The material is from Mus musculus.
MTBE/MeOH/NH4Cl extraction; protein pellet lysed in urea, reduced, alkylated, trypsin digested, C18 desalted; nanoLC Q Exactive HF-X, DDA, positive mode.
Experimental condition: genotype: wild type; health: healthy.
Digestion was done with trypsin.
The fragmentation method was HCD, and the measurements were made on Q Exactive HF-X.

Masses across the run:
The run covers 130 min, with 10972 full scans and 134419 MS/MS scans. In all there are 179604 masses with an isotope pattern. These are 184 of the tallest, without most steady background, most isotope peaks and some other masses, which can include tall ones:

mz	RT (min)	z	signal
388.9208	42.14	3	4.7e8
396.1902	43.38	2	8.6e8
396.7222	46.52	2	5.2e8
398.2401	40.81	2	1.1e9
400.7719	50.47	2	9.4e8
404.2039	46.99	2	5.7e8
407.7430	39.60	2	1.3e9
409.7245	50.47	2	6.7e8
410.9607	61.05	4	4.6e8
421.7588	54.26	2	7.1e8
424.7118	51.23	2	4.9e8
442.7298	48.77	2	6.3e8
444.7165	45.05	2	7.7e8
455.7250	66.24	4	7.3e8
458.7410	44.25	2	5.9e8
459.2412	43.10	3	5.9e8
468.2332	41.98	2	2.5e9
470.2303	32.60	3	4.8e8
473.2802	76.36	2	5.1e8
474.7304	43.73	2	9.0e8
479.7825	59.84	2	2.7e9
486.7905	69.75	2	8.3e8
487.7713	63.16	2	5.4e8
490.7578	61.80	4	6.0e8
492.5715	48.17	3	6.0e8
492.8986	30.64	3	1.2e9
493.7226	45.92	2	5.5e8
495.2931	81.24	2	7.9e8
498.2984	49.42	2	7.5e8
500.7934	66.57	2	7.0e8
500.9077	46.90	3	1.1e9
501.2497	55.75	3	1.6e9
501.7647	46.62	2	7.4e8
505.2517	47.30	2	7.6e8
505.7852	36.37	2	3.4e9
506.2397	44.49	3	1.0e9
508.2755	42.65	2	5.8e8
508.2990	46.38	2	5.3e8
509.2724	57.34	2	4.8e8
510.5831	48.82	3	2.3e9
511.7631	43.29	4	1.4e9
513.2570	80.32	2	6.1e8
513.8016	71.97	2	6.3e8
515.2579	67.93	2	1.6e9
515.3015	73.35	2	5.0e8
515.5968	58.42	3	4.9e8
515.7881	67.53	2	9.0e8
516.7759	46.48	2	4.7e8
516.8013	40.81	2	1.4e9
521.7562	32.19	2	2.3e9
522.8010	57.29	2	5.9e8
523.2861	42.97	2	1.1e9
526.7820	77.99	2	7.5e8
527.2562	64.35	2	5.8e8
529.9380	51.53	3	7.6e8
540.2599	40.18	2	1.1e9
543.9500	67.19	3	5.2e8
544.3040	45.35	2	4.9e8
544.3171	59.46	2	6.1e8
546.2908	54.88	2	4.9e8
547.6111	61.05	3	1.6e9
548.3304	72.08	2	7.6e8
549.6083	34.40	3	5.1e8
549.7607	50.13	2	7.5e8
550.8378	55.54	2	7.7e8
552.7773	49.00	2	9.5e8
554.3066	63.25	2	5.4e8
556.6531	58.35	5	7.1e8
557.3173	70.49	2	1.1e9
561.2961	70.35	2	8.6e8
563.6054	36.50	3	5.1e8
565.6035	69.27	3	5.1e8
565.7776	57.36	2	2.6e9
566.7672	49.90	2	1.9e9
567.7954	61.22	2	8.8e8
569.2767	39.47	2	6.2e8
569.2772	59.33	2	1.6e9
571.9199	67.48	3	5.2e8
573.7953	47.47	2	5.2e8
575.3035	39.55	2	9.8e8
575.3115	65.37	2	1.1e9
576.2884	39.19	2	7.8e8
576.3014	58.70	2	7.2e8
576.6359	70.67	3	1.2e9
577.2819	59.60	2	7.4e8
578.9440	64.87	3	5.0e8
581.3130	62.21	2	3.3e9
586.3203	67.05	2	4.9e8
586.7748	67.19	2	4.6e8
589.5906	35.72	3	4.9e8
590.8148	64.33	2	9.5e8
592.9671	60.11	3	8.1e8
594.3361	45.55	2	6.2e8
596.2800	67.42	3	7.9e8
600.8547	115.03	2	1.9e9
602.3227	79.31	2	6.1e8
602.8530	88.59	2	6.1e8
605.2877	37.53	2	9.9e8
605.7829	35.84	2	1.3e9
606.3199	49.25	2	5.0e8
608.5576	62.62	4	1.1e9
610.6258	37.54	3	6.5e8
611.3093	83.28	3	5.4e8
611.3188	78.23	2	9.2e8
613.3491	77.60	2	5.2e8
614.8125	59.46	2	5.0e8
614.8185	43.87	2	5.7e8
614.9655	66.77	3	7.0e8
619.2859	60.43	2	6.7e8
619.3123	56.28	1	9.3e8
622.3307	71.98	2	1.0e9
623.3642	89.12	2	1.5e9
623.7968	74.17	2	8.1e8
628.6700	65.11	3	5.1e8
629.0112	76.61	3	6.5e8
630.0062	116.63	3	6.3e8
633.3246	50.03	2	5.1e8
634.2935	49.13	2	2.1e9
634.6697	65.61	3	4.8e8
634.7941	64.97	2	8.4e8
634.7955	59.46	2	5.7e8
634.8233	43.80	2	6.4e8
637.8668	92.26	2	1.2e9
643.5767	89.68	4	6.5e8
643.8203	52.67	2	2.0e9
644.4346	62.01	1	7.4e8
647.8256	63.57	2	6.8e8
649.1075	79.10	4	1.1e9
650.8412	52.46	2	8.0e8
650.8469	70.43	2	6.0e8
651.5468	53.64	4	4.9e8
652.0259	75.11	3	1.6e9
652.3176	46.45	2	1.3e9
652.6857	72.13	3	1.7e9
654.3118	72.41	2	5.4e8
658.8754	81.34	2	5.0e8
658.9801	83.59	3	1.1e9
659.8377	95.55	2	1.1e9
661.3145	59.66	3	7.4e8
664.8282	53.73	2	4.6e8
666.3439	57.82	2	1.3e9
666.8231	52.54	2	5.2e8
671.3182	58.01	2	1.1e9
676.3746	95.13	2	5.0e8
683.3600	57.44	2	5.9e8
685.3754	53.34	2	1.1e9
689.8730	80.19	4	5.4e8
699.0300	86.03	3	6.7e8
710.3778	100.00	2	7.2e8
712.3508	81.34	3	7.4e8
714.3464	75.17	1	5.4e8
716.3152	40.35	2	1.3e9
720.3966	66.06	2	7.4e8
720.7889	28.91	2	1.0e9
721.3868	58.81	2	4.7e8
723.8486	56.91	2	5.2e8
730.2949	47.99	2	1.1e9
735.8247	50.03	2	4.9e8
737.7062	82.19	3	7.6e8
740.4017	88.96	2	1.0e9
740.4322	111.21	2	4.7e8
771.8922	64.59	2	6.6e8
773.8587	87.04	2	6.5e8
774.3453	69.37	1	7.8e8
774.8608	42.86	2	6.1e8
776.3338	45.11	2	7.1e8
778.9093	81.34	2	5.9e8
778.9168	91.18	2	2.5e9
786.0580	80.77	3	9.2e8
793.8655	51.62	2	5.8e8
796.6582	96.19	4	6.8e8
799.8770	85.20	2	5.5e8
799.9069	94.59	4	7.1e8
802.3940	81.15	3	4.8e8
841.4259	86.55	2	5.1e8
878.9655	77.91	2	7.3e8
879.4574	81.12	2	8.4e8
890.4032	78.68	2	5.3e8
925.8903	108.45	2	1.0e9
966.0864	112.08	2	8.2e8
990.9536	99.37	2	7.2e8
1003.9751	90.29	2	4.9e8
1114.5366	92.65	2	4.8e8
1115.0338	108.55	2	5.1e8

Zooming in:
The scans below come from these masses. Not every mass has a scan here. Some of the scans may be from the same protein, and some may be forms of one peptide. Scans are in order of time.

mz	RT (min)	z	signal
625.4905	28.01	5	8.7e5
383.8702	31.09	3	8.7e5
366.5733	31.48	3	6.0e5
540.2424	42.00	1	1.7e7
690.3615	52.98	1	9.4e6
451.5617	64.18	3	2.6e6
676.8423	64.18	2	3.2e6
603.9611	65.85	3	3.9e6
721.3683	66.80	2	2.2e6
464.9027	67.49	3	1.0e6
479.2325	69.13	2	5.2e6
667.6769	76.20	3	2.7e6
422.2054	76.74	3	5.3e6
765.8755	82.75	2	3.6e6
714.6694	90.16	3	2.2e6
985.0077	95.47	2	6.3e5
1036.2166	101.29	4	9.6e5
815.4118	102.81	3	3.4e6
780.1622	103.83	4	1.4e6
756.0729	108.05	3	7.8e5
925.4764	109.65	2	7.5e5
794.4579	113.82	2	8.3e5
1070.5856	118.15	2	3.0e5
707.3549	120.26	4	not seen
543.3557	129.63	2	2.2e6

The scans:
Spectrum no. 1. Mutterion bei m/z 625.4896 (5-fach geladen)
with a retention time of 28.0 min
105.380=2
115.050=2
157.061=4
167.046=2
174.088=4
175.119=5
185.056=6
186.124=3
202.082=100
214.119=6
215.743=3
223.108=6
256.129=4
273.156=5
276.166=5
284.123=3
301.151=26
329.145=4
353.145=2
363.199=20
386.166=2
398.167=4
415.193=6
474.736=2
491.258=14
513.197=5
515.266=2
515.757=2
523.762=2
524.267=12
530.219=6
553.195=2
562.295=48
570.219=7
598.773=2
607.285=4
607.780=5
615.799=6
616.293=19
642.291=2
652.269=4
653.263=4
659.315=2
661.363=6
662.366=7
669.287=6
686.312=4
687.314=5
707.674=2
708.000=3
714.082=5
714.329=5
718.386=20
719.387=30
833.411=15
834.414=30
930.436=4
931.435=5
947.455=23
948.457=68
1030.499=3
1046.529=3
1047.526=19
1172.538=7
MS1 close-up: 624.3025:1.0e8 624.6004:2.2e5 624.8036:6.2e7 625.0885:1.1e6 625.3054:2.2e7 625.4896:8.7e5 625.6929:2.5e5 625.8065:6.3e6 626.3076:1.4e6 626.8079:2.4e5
Peptide: DQPLTMVYVPDGGYSYM[Oxidation]TTDATEFLHR
Estimated confidence: 0.60
From: L-fucose kinase (Fcsk, Q7TMC8), if the peptide is right
Labelled peaks:
175.119 y1
669.287 b6-NH3
686.312 b6
930.436 b8-H2O
931.435 b8-NH3
948.457 b8
1030.499 b9-NH3
1047.526 b9
Probably co-isolated: SNVNDGVAQSTR (2+, m/z 624.30): b2 202.082, y2 276.166, b3 301.151, y3 363.199, b4 415.193, y4 491.258, b5 530.219, y5 562.295, y6 661.363, y7 718.386, y8 833.411, y9 947.455, y10 1046.529

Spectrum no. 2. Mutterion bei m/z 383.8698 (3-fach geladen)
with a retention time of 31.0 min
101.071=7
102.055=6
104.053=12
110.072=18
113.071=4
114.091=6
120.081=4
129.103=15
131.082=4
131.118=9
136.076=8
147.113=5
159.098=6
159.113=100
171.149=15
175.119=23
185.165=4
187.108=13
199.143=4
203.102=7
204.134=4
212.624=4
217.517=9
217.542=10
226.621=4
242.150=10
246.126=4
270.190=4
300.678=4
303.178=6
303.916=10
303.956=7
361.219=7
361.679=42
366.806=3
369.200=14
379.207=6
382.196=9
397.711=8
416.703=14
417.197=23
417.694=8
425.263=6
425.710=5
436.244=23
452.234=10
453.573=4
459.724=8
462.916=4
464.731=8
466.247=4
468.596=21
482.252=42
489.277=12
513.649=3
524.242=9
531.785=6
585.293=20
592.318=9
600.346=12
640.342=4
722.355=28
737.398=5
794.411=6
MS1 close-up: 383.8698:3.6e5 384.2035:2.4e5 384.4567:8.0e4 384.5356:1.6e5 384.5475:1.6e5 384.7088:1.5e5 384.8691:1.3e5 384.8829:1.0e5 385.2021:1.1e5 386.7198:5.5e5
Peptide: SVLQHC[Carbamidomethyl]HLR
Estimated confidence: 0.99
From: L-fucose kinase (Fcsk, Q7TMC8)
Labelled peaks:
101.071 immonium Q
110.072 immonium H
159.113 a2
175.119 y1
187.108 b2
242.150 int. LQ
361.679 y5^2+
379.207 int. LQH
417.197 y6-NH3^2+
425.263 y3
425.710 y6^2+
482.252 y7^2+
531.785 y8^2+
585.293 y4
722.355 y5

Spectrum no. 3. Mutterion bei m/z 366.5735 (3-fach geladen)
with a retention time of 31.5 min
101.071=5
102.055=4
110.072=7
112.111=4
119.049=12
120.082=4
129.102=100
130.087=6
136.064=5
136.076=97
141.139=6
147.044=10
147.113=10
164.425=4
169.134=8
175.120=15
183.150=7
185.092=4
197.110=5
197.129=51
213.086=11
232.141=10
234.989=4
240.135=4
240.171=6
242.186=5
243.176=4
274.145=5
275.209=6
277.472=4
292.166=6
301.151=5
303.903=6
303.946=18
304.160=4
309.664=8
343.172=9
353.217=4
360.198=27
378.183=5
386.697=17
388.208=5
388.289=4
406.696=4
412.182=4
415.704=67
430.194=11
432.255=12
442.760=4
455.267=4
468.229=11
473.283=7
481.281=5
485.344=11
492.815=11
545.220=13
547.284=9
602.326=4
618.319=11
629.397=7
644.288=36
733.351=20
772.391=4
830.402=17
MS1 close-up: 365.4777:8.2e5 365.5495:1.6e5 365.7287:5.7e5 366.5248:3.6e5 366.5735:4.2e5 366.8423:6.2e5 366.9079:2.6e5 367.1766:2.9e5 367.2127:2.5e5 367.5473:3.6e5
Peptide: IKVQGSPLKK
Estimated confidence: 0.90
From: A-kinase anchor protein 12 (Akap12, Q9WTQ5)
Labelled peaks:
101.071 immonium Q
129.102 y1-H2O
130.087 y1-NH3
147.113 y1
242.186 b2
243.176 y4^2+
275.209 y2
388.289 y3
485.344 y4
492.815 y9^2+
629.397 y6

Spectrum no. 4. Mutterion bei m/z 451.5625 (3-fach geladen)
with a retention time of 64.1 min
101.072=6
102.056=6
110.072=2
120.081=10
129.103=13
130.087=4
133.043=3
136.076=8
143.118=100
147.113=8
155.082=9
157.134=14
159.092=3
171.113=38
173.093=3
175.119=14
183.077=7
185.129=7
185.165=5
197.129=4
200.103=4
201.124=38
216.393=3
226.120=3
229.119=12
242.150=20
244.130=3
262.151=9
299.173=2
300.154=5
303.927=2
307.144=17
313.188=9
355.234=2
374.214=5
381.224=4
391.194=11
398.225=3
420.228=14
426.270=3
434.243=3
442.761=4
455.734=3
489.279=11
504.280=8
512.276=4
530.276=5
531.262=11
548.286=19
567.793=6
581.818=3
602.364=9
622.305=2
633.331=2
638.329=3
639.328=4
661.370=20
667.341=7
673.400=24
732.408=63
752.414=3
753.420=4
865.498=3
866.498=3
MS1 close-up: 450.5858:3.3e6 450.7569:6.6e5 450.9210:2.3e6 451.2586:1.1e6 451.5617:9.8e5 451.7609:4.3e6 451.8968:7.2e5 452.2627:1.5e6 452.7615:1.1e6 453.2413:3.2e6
Peptide: EAELDKYLESR
Estimated confidence: 0.90
From: Protein phosphatase 1A (Ppm1a, P49443)
Labelled peaks:
102.056 a1
136.076 immonium Y
173.093 a2
175.119 y1
183.077 b2-H2O
244.130 y4-NH3^2+
262.151 y2
391.194 y3
398.225 y6^2+
455.734 y7^2+
504.280 y4
512.276 y8^2+
567.793 y9-H2O^2+
667.341 y5

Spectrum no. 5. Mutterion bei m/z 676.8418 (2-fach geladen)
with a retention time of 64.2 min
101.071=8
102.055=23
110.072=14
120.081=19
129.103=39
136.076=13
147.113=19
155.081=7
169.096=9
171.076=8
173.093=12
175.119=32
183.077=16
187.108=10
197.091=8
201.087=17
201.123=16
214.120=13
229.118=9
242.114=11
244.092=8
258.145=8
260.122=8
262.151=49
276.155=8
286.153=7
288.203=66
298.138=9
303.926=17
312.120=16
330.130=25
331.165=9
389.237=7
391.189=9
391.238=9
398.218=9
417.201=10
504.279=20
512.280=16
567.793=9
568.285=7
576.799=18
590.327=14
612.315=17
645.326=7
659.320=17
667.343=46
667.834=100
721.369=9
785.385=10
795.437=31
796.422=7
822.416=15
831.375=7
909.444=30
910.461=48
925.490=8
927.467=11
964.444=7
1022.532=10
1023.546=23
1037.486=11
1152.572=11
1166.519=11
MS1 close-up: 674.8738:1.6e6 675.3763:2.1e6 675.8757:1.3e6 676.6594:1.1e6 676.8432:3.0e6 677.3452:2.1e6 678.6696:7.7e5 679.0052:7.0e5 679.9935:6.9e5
The same neutral mass as scan 4, at another charge and at about the same time. Recurring here: that scan's y1, y2, y4, y5, y6^2+ and y8^2+.
Peptide: EAELDKYLESR
Estimated confidence: 0.99
From: Protein phosphatase 1A (Ppm1a, P49443)
Labelled peaks:
102.055 a1
136.076 immonium Y
173.093 a2
175.119 y1
183.077 b2-H2O
201.087 b2
201.123 int. LD-CO
229.118 int. LD
262.151 y2
312.120 b3-H2O
330.130 b3
398.218 y6^2+
504.279 y4
512.280 y8^2+
567.793 y9-H2O^2+
568.285 y9-NH3^2+
576.799 y9^2+
612.315 y10^2+
667.343 y5
667.834 p-H2O^2+
795.437 y6
910.461 y7
1023.546 y8
Probably co-isolated: TSAALSTMGSAISR (2+, m/z 676.84): b3 260.122, b4 331.165, y6 590.327, y7 721.369, y8 822.416, y9 909.444, y10 1022.532

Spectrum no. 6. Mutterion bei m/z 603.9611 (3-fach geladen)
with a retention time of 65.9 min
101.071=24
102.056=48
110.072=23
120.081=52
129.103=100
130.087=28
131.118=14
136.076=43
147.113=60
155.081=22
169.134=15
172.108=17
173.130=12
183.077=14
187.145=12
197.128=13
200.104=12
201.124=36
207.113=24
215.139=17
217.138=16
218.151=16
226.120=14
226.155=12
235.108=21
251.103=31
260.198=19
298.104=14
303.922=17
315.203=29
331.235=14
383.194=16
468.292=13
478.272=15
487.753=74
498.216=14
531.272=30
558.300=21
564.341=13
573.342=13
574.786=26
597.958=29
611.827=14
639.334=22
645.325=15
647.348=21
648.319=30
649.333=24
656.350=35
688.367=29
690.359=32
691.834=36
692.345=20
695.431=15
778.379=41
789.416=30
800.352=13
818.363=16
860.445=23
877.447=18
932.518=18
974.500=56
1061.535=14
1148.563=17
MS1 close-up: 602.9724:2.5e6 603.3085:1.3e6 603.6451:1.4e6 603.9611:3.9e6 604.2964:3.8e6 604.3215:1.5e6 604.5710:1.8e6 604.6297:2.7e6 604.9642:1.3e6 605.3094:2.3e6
Peptide: QADLSFSSPVEMKNEK
Estimated confidence: 0.99
From: Heterogeneous nuclear ribonucleoproteins C1/C2 (Hnrnpc, Q9Z204)
Labelled peaks:
101.071 a1
102.056 immonium E
120.081 immonium F
129.103 y1-H2O
130.087 y1-NH3
147.113 y1
169.134 int. PV-CO
172.108 a2
173.130 int. LS-CO
183.077 b2-NH3
197.128 int. PV
200.104 b2
201.124 int. LS
207.113 int. SF-CO
235.108 int. SF
298.104 b3-NH3
487.753 y8^2+
498.216 b5-NH3
531.272 y9^2+
574.786 y10^2+
597.958 p-H2O^3+
648.319 y11^2+
649.333 y5
691.834 y12^2+
778.379 y6
818.363 b8-H2O
877.447 y7
974.500 y8
1061.535 y9
1148.563 y10
Probably co-isolated: GADKTVKGPDGLTALEATDNQAIK (4+, m/z 604.07): y2 260.198, y3 331.235, y6 688.367, y7 789.416, y8 860.445

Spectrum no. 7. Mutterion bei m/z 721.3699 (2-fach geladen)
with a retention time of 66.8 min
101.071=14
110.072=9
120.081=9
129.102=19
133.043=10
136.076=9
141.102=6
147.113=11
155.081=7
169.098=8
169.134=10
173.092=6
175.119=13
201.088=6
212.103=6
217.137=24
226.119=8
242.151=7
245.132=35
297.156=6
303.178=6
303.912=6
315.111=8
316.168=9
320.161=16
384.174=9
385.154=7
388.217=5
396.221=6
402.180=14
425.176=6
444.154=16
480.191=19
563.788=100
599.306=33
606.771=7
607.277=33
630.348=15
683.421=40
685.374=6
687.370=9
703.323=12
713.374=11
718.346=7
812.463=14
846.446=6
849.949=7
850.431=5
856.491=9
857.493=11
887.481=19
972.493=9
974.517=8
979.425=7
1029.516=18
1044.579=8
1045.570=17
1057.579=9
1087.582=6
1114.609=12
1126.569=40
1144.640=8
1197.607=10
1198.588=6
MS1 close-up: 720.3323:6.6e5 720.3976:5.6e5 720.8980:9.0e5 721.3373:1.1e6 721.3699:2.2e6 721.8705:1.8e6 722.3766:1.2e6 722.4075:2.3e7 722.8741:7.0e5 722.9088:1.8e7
Peptide: LMAPGC[Carbamidomethyl]EPLAVQR
Estimated confidence: 0.99
From: L-fucose kinase (Fcsk, Q7TMC8)
Labelled peaks:
101.071 immonium Q
133.043 immonium C(cam)
141.102 int. AP-CO
155.081 int. PG
169.098 int. AP
175.119 y1
217.137 a2
226.119 int. APG
245.132 b2
303.178 y2
315.111 int. PGC[Carbamidomethyl]
316.168 b3
444.154 int. PGC[Carbamidomethyl]E
563.788 y10^2+
599.306 y11^2+
683.421 y6
812.463 y7
972.493 y8
1029.516 y9
1126.569 y10
1197.607 y11
Probably co-isolated: EAGAGGLSIAVEGPSK (2+, m/z 721.88): y1 147.113, b2 201.088, y4 388.217, y7 687.370, y9 887.481, y12 1114.609

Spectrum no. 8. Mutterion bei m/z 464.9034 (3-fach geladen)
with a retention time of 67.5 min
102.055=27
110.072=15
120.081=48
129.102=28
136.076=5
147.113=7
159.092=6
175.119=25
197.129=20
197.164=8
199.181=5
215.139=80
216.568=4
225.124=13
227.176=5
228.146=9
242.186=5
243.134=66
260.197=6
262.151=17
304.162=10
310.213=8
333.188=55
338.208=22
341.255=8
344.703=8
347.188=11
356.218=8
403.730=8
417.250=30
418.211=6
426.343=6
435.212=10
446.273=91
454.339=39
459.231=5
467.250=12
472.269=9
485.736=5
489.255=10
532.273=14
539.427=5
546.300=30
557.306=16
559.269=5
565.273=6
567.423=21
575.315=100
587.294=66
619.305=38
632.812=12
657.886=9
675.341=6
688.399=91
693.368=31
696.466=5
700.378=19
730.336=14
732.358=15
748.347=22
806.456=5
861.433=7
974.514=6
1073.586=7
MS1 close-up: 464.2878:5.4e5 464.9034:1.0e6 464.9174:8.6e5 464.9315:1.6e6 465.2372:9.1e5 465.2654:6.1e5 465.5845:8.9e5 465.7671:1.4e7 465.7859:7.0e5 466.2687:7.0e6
Peptide: KFFTHGWAGWR
Estimated confidence: 0.90
From: A-kinase anchor protein 12 (Akap12, Q9WTQ5)
Labelled peaks:
110.072 immonium H
120.081 immonium F
159.092 immonium W
175.119 y1
435.212 y7^2+
459.231 p-NH3^3+
485.736 y8^2+
489.255 y4
559.269 y9^2+
632.812 y10^2+
675.341 y5
732.358 y6
Probably co-isolated: RAPFDLFENRK (3+, m/z 464.92): y1 147.113, b2 228.146, b4 472.269, y4 546.300, b5 587.294, y5 693.368, b6 700.378, y6 806.456

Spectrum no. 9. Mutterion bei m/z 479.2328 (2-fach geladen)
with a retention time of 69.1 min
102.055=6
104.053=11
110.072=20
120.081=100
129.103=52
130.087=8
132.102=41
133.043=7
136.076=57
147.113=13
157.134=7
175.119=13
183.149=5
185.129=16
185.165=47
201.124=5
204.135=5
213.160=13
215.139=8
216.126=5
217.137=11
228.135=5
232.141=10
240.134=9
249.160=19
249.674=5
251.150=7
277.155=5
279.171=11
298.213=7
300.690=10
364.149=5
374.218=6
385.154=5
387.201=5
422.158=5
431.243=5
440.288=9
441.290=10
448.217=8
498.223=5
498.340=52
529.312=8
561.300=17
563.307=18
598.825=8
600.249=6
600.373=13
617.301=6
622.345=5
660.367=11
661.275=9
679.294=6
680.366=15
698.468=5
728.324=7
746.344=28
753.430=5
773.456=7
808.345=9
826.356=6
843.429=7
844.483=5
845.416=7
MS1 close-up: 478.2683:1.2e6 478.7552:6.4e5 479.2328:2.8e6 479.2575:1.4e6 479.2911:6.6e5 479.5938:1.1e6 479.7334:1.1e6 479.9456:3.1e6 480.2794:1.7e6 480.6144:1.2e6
Peptide: EKEEYFI
Estimated confidence: 0.70
From: Small cell adhesion glycoprotein (Smagp, Q99KC7), if the peptide is right
Labelled peaks:
102.055 a1
120.081 immonium F
132.102 y1
136.076 immonium Y
240.134 b2-H2O
279.171 y2
422.158 int. EEY
498.223 b4-H2O
661.275 b5-H2O
679.294 b5
808.345 b6-H2O
826.356 b6

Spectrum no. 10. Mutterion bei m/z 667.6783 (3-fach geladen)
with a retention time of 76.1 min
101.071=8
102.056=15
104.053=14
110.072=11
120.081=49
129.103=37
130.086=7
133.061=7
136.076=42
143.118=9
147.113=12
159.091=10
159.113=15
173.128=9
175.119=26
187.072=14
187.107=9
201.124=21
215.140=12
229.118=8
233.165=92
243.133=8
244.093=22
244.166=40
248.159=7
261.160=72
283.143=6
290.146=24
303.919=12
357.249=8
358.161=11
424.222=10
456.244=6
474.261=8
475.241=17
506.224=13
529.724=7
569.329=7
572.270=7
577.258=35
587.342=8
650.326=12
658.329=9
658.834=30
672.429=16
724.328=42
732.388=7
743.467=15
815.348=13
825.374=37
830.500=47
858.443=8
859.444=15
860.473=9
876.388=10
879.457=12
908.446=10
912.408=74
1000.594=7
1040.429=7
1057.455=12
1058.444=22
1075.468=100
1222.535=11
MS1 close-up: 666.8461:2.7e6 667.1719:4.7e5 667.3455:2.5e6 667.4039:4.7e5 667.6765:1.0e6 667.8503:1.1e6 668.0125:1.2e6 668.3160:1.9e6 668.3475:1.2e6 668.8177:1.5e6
Peptide: DQQKDAEGEGLSATTLLPK
Estimated confidence: 0.99
From: Prenylated Rab acceptor protein 1 (Rabac1, Q9Z0S9)
Labelled peaks:
101.071 immonium Q
102.056 immonium E
129.103 y1-H2O
130.086 y1-NH3
147.113 y1
244.093 b2
244.166 y2
357.249 y3
529.724 b10^2+
577.258 b11-H2O^2+
672.429 y6
743.467 y7
815.348 b7
830.500 y8
1040.429 b10-H2O
1058.444 b10
Probably co-isolated: LFYSTFATDDR (2+, m/z 668.31): y1 175.119, b2 261.160, y2 290.146, b3 424.222, y4 506.224, y6 724.328, y7 825.374, y8 912.408, y9 1075.468, y10 1222.535

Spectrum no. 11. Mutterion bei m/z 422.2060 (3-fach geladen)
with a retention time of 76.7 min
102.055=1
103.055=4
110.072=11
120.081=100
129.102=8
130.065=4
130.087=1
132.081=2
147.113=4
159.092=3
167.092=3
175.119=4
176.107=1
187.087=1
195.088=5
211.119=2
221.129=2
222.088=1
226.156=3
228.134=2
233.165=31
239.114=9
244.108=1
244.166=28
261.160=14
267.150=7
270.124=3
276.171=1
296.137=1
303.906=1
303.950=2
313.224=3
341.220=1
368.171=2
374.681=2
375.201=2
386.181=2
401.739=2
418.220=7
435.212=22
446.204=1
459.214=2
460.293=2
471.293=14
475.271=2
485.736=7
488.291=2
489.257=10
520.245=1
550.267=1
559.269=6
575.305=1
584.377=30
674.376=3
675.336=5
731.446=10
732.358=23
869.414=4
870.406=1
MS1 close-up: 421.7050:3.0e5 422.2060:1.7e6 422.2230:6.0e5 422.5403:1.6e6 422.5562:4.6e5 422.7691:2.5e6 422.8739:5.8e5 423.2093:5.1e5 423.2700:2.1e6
Against scan 8, this peptide measures about 128.09 Da lighter. Shared peaks include scan 8's y1, y4, y5, y6, y7^2+, y8^2+ and y9^2+.
Peptide: FFTHGWAGWR
Estimated confidence: 0.99
From: A-kinase anchor protein 12 (Akap12, Q9WTQ5)
Labelled peaks:
110.072 immonium H
120.081 immonium F
159.092 immonium W
167.092 int. HG-CO
175.119 y1
195.088 int. HG
211.119 int. TH-CO
239.114 int. TH
244.108 int. GW
267.150 a2
296.137 int. THG
368.171 int. FTH-H2O
386.181 int. FTH
418.220 y3
435.212 y7^2+
485.736 y8^2+
489.257 y4
550.267 y9-H2O^2+
559.269 y9^2+
675.336 y5
732.358 y6
869.414 y7

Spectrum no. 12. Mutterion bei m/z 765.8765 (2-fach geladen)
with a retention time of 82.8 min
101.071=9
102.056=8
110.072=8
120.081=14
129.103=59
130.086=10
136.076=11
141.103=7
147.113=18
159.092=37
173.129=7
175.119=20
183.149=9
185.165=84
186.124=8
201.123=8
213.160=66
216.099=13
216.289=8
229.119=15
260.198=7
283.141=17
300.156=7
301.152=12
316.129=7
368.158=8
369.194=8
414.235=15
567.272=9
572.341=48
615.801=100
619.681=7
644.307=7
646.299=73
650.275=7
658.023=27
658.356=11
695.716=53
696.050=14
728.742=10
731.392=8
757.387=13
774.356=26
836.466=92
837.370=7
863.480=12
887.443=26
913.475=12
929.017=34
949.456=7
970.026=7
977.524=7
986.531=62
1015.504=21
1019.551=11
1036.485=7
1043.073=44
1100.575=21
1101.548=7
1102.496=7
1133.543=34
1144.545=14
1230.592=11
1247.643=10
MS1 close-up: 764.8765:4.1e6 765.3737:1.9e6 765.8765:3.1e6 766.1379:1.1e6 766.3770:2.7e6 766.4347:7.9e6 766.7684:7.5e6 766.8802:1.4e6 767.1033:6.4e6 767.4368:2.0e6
Peptide: LSWEQLQPC[Carbamidomethyl]VDR
Estimated confidence: 0.99
From: L-fucose kinase (Fcsk, Q7TMC8)
Labelled peaks:
101.071 immonium Q
102.056 immonium E
159.092 immonium W
173.129 a2
175.119 y1
201.123 b2
369.194 b3-H2O
644.307 b5
646.299 y5
757.387 b6
774.356 y6
887.443 y7
1015.504 y8
1144.545 y9

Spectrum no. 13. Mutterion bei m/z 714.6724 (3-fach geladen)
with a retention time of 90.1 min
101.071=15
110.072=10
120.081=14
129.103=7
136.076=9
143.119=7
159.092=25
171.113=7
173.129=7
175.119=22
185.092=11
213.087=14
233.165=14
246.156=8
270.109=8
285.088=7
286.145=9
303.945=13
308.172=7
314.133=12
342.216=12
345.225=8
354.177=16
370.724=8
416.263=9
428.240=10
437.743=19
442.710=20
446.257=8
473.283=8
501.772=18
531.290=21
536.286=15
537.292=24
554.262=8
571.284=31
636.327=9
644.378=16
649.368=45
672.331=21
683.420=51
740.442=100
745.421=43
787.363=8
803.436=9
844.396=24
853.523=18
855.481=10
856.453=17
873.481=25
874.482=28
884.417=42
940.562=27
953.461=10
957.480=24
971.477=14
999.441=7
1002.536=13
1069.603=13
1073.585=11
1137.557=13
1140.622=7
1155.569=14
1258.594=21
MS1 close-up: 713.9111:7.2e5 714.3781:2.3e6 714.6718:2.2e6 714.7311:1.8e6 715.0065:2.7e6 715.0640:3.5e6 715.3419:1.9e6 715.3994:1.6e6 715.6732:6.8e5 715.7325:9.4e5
Peptide: TGIRDWDLWDPDTPPSDR
Estimated confidence: 0.90
From: L-fucose kinase (Fcsk, Q7TMC8)
Labelled peaks:
159.092 immonium W
175.119 y1
286.145 y5^2+
314.133 int. PDT
442.710 y8^2+
554.262 y5-NH3
571.284 y5
672.331 y6
787.363 y7
844.396 b7
884.417 y8
957.480 b8
999.441 y9
1258.594 b10
Probably co-isolated: GIHVEIPGAQAESLGPLQVAR (3+, m/z 714.73): b2 171.113, y2 246.156, b3 308.172, y3 345.225, y4 473.283, b5 536.286, b6 649.368, y6 683.420, y7 740.442, y8 853.523, b9 874.482, y9 940.562, b10 1002.536, y10 1069.603

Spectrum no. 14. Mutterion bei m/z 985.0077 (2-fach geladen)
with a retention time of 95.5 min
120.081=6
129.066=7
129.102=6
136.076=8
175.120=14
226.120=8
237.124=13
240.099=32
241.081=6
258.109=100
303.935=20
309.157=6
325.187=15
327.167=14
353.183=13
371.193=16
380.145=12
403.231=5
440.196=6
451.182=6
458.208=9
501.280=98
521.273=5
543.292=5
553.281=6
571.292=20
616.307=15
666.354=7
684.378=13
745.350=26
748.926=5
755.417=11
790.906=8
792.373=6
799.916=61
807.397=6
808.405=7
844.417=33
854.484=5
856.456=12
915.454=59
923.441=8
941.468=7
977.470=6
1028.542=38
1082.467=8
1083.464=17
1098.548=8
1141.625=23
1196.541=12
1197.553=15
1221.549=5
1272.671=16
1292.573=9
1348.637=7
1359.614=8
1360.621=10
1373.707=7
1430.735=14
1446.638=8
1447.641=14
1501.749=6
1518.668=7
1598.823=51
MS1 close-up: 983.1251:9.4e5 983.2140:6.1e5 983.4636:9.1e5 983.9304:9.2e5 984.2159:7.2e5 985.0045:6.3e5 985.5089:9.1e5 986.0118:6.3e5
Peptide: EQIPAGTMLLAVEDPQTR
Estimated confidence: 0.99
From: L-fucose kinase (Fcsk, Q7TMC8)
Labelled peaks:
129.066 int. AG
175.120 y1
226.120 int. PQ
240.099 b2-H2O
241.081 b2-NH3
258.109 b2
309.157 int. PQT-H2O
327.167 int. PQT
353.183 b3-H2O
371.193 b3
458.208 int. PAGTM
501.280 y4
521.273 b5-H2O
571.292 int. PAGTML
616.307 y5
745.350 y6
790.906 y15-H2O^2+
799.916 y15^2+
844.417 y7
856.456 y16^2+
915.454 y8
1028.542 y9
1141.625 y10
1272.671 y11
1373.707 y12
1430.735 y13
1598.823 y15
Probably co-isolated: TYDAASYLC[Carbamidomethyl]DAAFDEVR (2+, m/z 983.92): b3 380.145, y3 403.231, b4 451.182, y7 807.397

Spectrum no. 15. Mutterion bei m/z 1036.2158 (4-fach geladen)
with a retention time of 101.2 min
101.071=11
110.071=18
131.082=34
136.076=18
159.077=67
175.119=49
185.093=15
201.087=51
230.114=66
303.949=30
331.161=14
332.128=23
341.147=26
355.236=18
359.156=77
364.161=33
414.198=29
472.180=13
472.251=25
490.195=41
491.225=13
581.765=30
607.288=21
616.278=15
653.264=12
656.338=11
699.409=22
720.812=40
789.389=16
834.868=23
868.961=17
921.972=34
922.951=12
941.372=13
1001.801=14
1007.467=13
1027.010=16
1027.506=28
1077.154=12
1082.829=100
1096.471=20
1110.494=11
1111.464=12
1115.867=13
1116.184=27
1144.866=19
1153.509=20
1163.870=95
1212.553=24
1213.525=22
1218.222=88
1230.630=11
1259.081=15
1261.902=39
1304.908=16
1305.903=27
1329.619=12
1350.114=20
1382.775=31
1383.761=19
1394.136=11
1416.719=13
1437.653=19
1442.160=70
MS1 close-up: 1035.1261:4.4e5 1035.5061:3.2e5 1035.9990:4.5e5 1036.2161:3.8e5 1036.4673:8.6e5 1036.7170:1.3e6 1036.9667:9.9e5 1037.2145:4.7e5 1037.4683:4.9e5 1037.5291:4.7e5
Peptide: SAAEMYGSVPEHPSPSPLLSSSFDLDYDFQRDYYDR
Estimated confidence: 0.90
From: Heterogeneous nuclear ribonucleoproteins C1/C2 (Hnrnpc, Q9Z204)
Labelled peaks:
101.071 immonium Q
110.071 immonium H
131.082 a2
136.076 immonium Y
159.077 b2
175.119 y1
185.093 int. PS
201.087 int. AE
230.114 b3
331.161 a4
332.128 int. AEM
341.147 b4-H2O
359.156 b4
364.161 int. PEH
472.180 b5-H2O
490.195 b5
581.765 y8^2+
616.278 y4
653.264 b6
720.812 y10^2+
834.868 y12^2+
1007.467 y25^3+
1082.829 y27^3+
1096.471 y17^2+
1144.866 y29^3+
1163.870 y30^3+
1218.222 y31^3+
1261.902 y32^3+
1304.908 y33^3+
1350.114 y22^2+
1442.160 y24^2+

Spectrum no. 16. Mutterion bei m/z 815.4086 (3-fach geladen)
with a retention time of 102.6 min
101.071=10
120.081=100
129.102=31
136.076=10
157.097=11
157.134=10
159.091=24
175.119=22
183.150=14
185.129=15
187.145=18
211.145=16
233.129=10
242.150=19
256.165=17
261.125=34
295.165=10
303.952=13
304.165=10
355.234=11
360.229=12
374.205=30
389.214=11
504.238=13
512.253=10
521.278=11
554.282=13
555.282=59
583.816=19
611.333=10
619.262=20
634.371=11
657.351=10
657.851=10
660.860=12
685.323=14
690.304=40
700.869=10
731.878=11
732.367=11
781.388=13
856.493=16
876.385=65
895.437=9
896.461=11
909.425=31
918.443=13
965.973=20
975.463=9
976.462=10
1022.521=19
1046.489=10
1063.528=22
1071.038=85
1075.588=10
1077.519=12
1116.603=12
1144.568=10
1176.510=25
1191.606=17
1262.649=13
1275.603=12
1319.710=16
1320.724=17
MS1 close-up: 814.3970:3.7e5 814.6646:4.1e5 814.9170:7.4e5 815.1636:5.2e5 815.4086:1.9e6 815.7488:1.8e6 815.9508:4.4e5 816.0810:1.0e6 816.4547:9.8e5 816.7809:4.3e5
Peptide: GVFPLLYREPPEAVWADDVDR
Estimated confidence: 0.90
From: Pyruvate kinase PKLR (Pklr, P53657)
Labelled peaks:
120.081 immonium F
129.102 a2
136.076 immonium Y
157.097 b2
159.091 immonium W
175.119 y1
183.150 int. PL-CO
211.145 int. PL
304.165 b3
389.214 y3
504.238 y4
619.262 y5
685.323 y12^2+
690.304 y6
876.385 y7
909.425 y15^2+
965.973 y16^2+
975.463 y8
976.462 y8 13C
1022.521 y17^2+
1046.489 y9
1071.038 y18^2+
1075.588 b9
1144.568 y19^2+

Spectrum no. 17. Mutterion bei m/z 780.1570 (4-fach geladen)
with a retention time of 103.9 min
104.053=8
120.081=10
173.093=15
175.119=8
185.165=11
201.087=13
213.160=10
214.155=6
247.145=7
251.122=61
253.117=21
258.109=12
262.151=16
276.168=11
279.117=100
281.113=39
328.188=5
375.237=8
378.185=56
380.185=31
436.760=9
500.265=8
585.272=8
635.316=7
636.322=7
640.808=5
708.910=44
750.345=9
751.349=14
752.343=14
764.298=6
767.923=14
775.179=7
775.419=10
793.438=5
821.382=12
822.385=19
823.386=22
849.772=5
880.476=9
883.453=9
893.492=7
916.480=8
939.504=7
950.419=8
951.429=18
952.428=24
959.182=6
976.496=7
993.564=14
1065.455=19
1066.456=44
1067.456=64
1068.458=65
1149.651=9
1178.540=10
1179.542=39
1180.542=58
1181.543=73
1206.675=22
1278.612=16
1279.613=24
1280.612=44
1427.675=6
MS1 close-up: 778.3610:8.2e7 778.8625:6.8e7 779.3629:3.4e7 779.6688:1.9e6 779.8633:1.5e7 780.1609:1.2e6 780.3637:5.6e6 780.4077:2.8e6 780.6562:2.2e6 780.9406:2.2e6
Peptide: AEGLGNYSVHLVEVDPQGLSLQLLGHDTR
Estimated confidence: 0.90
From: L-fucose kinase (Fcsk, Q7TMC8)
Labelled peaks:
173.093 a2
175.119 y1
201.087 b2
258.109 b3
276.168 y2
585.272 y5
767.923 y14^2+
793.438 y7-H2O
916.480 y25^3+
939.504 y8
Probably co-isolated: GSPLGGVITNYLLEK (2+, m/z 780.94): y7 880.476, y8 993.564, y10 1149.651, y11 1206.675

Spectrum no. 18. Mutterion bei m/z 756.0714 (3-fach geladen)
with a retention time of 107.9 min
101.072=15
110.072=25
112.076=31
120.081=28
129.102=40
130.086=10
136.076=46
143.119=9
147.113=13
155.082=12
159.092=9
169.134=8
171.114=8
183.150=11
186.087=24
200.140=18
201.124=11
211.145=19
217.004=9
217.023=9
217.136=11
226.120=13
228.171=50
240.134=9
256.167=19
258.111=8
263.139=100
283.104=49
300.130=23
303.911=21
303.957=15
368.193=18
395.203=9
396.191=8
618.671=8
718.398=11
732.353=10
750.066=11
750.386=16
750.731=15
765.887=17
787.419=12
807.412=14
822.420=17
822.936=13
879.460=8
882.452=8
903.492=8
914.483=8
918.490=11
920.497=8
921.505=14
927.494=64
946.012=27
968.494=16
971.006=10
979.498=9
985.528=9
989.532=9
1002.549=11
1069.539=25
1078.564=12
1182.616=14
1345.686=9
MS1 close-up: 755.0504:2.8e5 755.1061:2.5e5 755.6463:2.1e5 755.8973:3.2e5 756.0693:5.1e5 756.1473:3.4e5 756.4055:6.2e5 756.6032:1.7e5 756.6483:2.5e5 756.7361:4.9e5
Peptide: QGNLPLLGQYLTSYWEQKK
Estimated confidence: 0.99
From: L-fucose kinase (Fcsk, Q7TMC8)
Labelled peaks:
101.072 a1
129.102 y1-H2O
130.086 y1-NH3
136.076 immonium Y
147.113 y1
159.092 immonium W
186.087 b2
283.104 b3-NH3
300.130 b3
395.203 b4-H2O
396.191 b4-NH3
718.398 y5
750.066 p-H2O^3+
750.386 p-NH3^3+
765.887 y12^2+
822.420 y13^2+
903.492 b9-H2O
918.490 y15-H2O^2+
921.505 b9
927.494 y15^2+
968.494 y7
1069.539 y8
1182.616 y9
1345.686 y10

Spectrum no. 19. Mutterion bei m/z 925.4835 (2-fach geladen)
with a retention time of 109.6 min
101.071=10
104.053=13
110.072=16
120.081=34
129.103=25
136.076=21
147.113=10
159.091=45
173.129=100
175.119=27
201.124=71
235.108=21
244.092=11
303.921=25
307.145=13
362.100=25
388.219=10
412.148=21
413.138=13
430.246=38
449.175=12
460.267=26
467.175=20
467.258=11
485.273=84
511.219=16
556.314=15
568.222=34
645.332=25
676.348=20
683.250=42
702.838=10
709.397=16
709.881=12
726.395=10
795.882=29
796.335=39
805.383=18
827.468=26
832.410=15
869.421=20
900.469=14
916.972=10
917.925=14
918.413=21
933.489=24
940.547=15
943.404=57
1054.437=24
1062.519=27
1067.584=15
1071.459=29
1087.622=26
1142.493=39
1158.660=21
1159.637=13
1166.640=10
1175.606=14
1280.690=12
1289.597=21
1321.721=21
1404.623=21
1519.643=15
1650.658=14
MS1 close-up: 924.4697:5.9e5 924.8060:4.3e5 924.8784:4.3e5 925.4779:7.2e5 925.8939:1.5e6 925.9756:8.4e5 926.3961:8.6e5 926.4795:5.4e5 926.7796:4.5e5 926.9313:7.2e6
Peptide: ENNAVYAFLGLTAPPGSK picked at isotope +1
Estimated confidence: 0.90
From: Adapter Sh3bgrl (Sh3bgrl, Q9JJU8)
Labelled peaks:
120.081 immonium F
129.103 y1-H2O
136.076 immonium Y
147.113 y1
244.092 b2
388.219 y4
412.148 b4-NH3
467.258 y5-H2O
485.273 y5
511.219 b5-NH3
556.314 y6
827.468 y9
940.547 y10
1087.622 y11
1158.660 y12
1321.721 y13
Probably co-isolated: TVMDDFAQFLDTC[Carbamidomethyl]C[Carbamidomethyl]K (2+, m/z 925.89): b2 201.124, y2 307.145, y3 467.175, y4 568.222, y5 683.250, y6 796.335, y7 943.404, y8 1071.459, y9 1142.493, y13 1650.658

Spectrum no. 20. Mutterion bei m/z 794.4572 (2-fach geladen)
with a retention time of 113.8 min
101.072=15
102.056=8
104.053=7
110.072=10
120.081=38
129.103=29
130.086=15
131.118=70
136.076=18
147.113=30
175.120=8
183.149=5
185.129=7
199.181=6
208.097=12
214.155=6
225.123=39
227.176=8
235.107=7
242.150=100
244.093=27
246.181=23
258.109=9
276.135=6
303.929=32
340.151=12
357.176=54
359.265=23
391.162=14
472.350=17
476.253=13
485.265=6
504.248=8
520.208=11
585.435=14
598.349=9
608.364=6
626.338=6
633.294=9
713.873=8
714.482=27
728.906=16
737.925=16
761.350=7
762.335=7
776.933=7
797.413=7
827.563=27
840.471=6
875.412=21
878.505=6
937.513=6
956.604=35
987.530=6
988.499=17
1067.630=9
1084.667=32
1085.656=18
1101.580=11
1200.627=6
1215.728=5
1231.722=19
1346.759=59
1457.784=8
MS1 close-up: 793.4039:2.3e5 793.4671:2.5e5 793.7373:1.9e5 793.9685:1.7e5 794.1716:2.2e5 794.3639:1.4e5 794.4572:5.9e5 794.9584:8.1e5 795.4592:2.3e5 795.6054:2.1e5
Peptide: LQDFQEIELLLVK
Estimated confidence: 0.99
From: ANKRD40 C-terminal like (Ankrd40cl, A0A286YDN8)
Labelled peaks:
101.072 immonium Q
102.056 immonium E
120.081 immonium F
129.103 y1-H2O
130.086 y1-NH3
147.113 y1
199.181 int. LL-CO
214.155 a2
225.123 b2-NH3
227.176 int. LL
242.150 b2
244.093 int. QD
246.181 y2
258.109 int. QE
276.135 int. FQ
340.151 b3-NH3
357.176 b3
359.265 y3
391.162 int. QDF
472.350 y4
476.253 a4
485.265 int. EIEL
504.248 b4
520.208 int. DFQE
585.435 y5
714.482 y6
728.906 y12-H2O^2+
761.350 b6
827.563 y7
956.604 y8
1067.630 y9-NH3
1084.667 y9
1231.722 y10
1346.759 y11
1457.784 y12-NH3

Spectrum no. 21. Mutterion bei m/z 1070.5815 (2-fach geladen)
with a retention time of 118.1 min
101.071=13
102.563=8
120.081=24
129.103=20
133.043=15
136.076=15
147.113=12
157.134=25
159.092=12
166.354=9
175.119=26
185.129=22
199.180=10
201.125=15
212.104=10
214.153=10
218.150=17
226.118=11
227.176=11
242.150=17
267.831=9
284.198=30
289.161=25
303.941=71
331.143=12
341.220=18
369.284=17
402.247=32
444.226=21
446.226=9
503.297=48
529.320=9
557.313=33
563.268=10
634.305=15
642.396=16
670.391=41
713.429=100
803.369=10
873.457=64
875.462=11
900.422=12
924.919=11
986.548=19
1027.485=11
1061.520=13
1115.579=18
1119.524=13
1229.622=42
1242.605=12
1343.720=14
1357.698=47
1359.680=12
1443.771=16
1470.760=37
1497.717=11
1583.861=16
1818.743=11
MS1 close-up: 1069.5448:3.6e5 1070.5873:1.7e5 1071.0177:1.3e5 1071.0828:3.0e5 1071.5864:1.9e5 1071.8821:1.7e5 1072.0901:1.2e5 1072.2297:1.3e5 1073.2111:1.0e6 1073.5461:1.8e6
Peptide: ILGLC[Carbamidomethyl]LLQNELC[Carbamidomethyl]PITLNR
Estimated confidence: 0.98
From: E3 ubiquitin-protein ligase UBR5 (Ubr5, Q80TP3)
Labelled peaks:
101.071 immonium Q
133.043 immonium C(cam)
175.119 y1
199.180 a2
227.176 b2
242.150 int. LQ
284.198 b3
289.161 y2
331.143 int. GLC[Carbamidomethyl]
402.247 y3
444.226 int. LGLC[Carbamidomethyl]
503.297 y4
529.320 a5
557.313 b5
670.391 b6
713.429 y6
873.457 y7
986.548 y8
1115.579 y9
1229.622 y10
1357.698 y11
1470.760 y12
1583.861 y13

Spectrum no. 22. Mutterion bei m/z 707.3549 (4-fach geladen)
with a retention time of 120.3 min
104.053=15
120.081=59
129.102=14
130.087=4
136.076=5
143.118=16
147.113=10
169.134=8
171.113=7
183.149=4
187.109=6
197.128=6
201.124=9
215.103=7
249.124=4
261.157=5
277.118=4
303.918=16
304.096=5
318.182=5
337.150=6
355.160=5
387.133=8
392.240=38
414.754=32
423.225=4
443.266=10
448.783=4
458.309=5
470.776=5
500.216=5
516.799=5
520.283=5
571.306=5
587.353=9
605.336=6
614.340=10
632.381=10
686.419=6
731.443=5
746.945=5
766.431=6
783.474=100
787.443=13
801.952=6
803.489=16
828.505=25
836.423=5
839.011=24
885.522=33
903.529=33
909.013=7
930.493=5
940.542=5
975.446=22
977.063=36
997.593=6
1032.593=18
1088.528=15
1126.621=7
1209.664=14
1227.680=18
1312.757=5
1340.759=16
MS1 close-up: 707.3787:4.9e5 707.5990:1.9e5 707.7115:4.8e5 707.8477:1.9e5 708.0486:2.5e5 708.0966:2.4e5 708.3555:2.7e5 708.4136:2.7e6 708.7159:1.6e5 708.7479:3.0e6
Peptide: KFFGEFTGFVDMC[Carbamidomethyl]VQHIPSPKVGAK
Estimated confidence: 0.35
Labelled peaks:
104.053 immonium M
120.081 immonium F
129.102 y1-H2O
130.087 y1-NH3
147.113 y1
201.124 y2-NH3
392.240 y8^2+
448.783 y9^2+
686.419 y7
783.474 y8

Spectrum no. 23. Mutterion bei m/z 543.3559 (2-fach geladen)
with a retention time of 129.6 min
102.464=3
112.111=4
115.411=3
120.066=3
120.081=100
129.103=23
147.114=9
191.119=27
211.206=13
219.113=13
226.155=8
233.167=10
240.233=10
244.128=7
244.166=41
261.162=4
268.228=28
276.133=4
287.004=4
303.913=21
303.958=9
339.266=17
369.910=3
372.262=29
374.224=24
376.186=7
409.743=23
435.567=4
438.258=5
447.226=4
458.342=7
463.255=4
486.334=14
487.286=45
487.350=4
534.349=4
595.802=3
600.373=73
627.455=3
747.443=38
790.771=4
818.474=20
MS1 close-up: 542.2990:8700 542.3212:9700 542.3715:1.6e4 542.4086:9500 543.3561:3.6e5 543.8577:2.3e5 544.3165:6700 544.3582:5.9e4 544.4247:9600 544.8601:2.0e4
Peptide: [Myristoyl]-GAFLDKPK
Estimated confidence: 0.90
From: Protein phosphatase 1A (Ppm1a, P49443) (or a close relative)
Labelled peaks:
120.081 immonium F
129.103 y1-H2O
147.114 y1
191.119 int. AF-CO
219.113 int. AF
226.155 y2-H2O
233.167 int. FL-CO
240.233 a1
244.128 int. DK
244.166 y2
261.162 int. FL
268.228 b1
339.266 b2
372.262 y3
374.224 y6^2+
376.186 int. FLD
409.743 y7^2+
447.226 int. AFLD
458.342 a3
486.334 b3
487.286 y4
534.349 p-H2O^2+
600.373 y5
747.443 y6
818.474 y7

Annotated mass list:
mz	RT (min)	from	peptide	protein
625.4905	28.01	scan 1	DQPLTMVYVPDGGYSYM[Oxidation]TTDATEFLHR (uncertain)	Fcsk, if the peptide is right
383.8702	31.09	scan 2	SVLQHC[Carbamidomethyl]HLR	Fcsk
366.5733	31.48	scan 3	IKVQGSPLKK	Akap12
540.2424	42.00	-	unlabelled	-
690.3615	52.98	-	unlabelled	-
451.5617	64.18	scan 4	EAELDKYLESR	Ppm1a
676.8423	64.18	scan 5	EAELDKYLESR	Ppm1a
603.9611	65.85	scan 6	QADLSFSSPVEMKNEK	Hnrnpc
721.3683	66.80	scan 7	LMAPGC[Carbamidomethyl]EPLAVQR	Fcsk
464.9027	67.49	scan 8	KFFTHGWAGWR	Akap12
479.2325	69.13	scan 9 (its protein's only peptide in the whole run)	EKEEYFI (uncertain)	Smagp, if the peptide is right (rests on one peptide)
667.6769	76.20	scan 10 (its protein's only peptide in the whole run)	DQQKDAEGEGLSATTLLPK	Rabac1 (rests on one peptide)
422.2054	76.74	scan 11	FFTHGWAGWR	Akap12
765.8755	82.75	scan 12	LSWEQLQPC[Carbamidomethyl]VDR	Fcsk
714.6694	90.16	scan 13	TGIRDWDLWDPDTPPSDR	Fcsk
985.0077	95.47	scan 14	EQIPAGTMLLAVEDPQTR	Fcsk
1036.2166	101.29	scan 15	SAAEMYGSVPEHPSPSPLLSSSFDLDYDFQRDYYDR	Hnrnpc
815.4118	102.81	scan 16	GVFPLLYREPPEAVWADDVDR	Pklr
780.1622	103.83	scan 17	AEGLGNYSVHLVEVDPQGLSLQLLGHDTR	Fcsk
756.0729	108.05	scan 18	QGNLPLLGQYLTSYWEQKK	Fcsk
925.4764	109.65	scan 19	ENNAVYAFLGLTAPPGSK picked at isotope +1	Sh3bgrl
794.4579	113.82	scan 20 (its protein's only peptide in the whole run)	LQDFQEIELLLVK	Ankrd40cl (rests on one peptide)
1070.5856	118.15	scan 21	ILGLC[Carbamidomethyl]LLQNELC[Carbamidomethyl]PITLNR	Ubr5
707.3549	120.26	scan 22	KFFGEFTGFVDMC[Carbamidomethyl]VQHIPSPKVGAK (only a guess)	-
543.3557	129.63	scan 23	[Myristoyl]-GAFLDKPK	Ppm1a (or a close relative)

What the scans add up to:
- Scans 2, 7, 12, 13, 14, 17 and 18: 7 peptides of L-fucose kinase (Fcsk, Q7TMC8). These scans cover residues 36-53, 382-390, 466-483, 528-539, 976-1007 and 1050-1078 of its 1090 residues. Scan 1 may belong here too.
- Scans 3, 8 and 11: 3 peptides of A-kinase anchor protein 12 (Akap12, Q9WTQ5). These scans cover residues 285-295 and 493-502 of its 1684 residues.
- Scans 4, 5 and 23: 2 peptides of Protein phosphatase 1A (Ppm1a, P49443). These scans cover residues 2-9 and 305-315 of its 382 residues. 1 of the peptides could also come from a close relative.
- Scans 6 and 15: 2 peptides of Heterogeneous nuclear ribonucleoproteins C1/C2 (Hnrnpc, Q9Z204). These scans cover residues 100-135 and 225-240 of its 313 residues.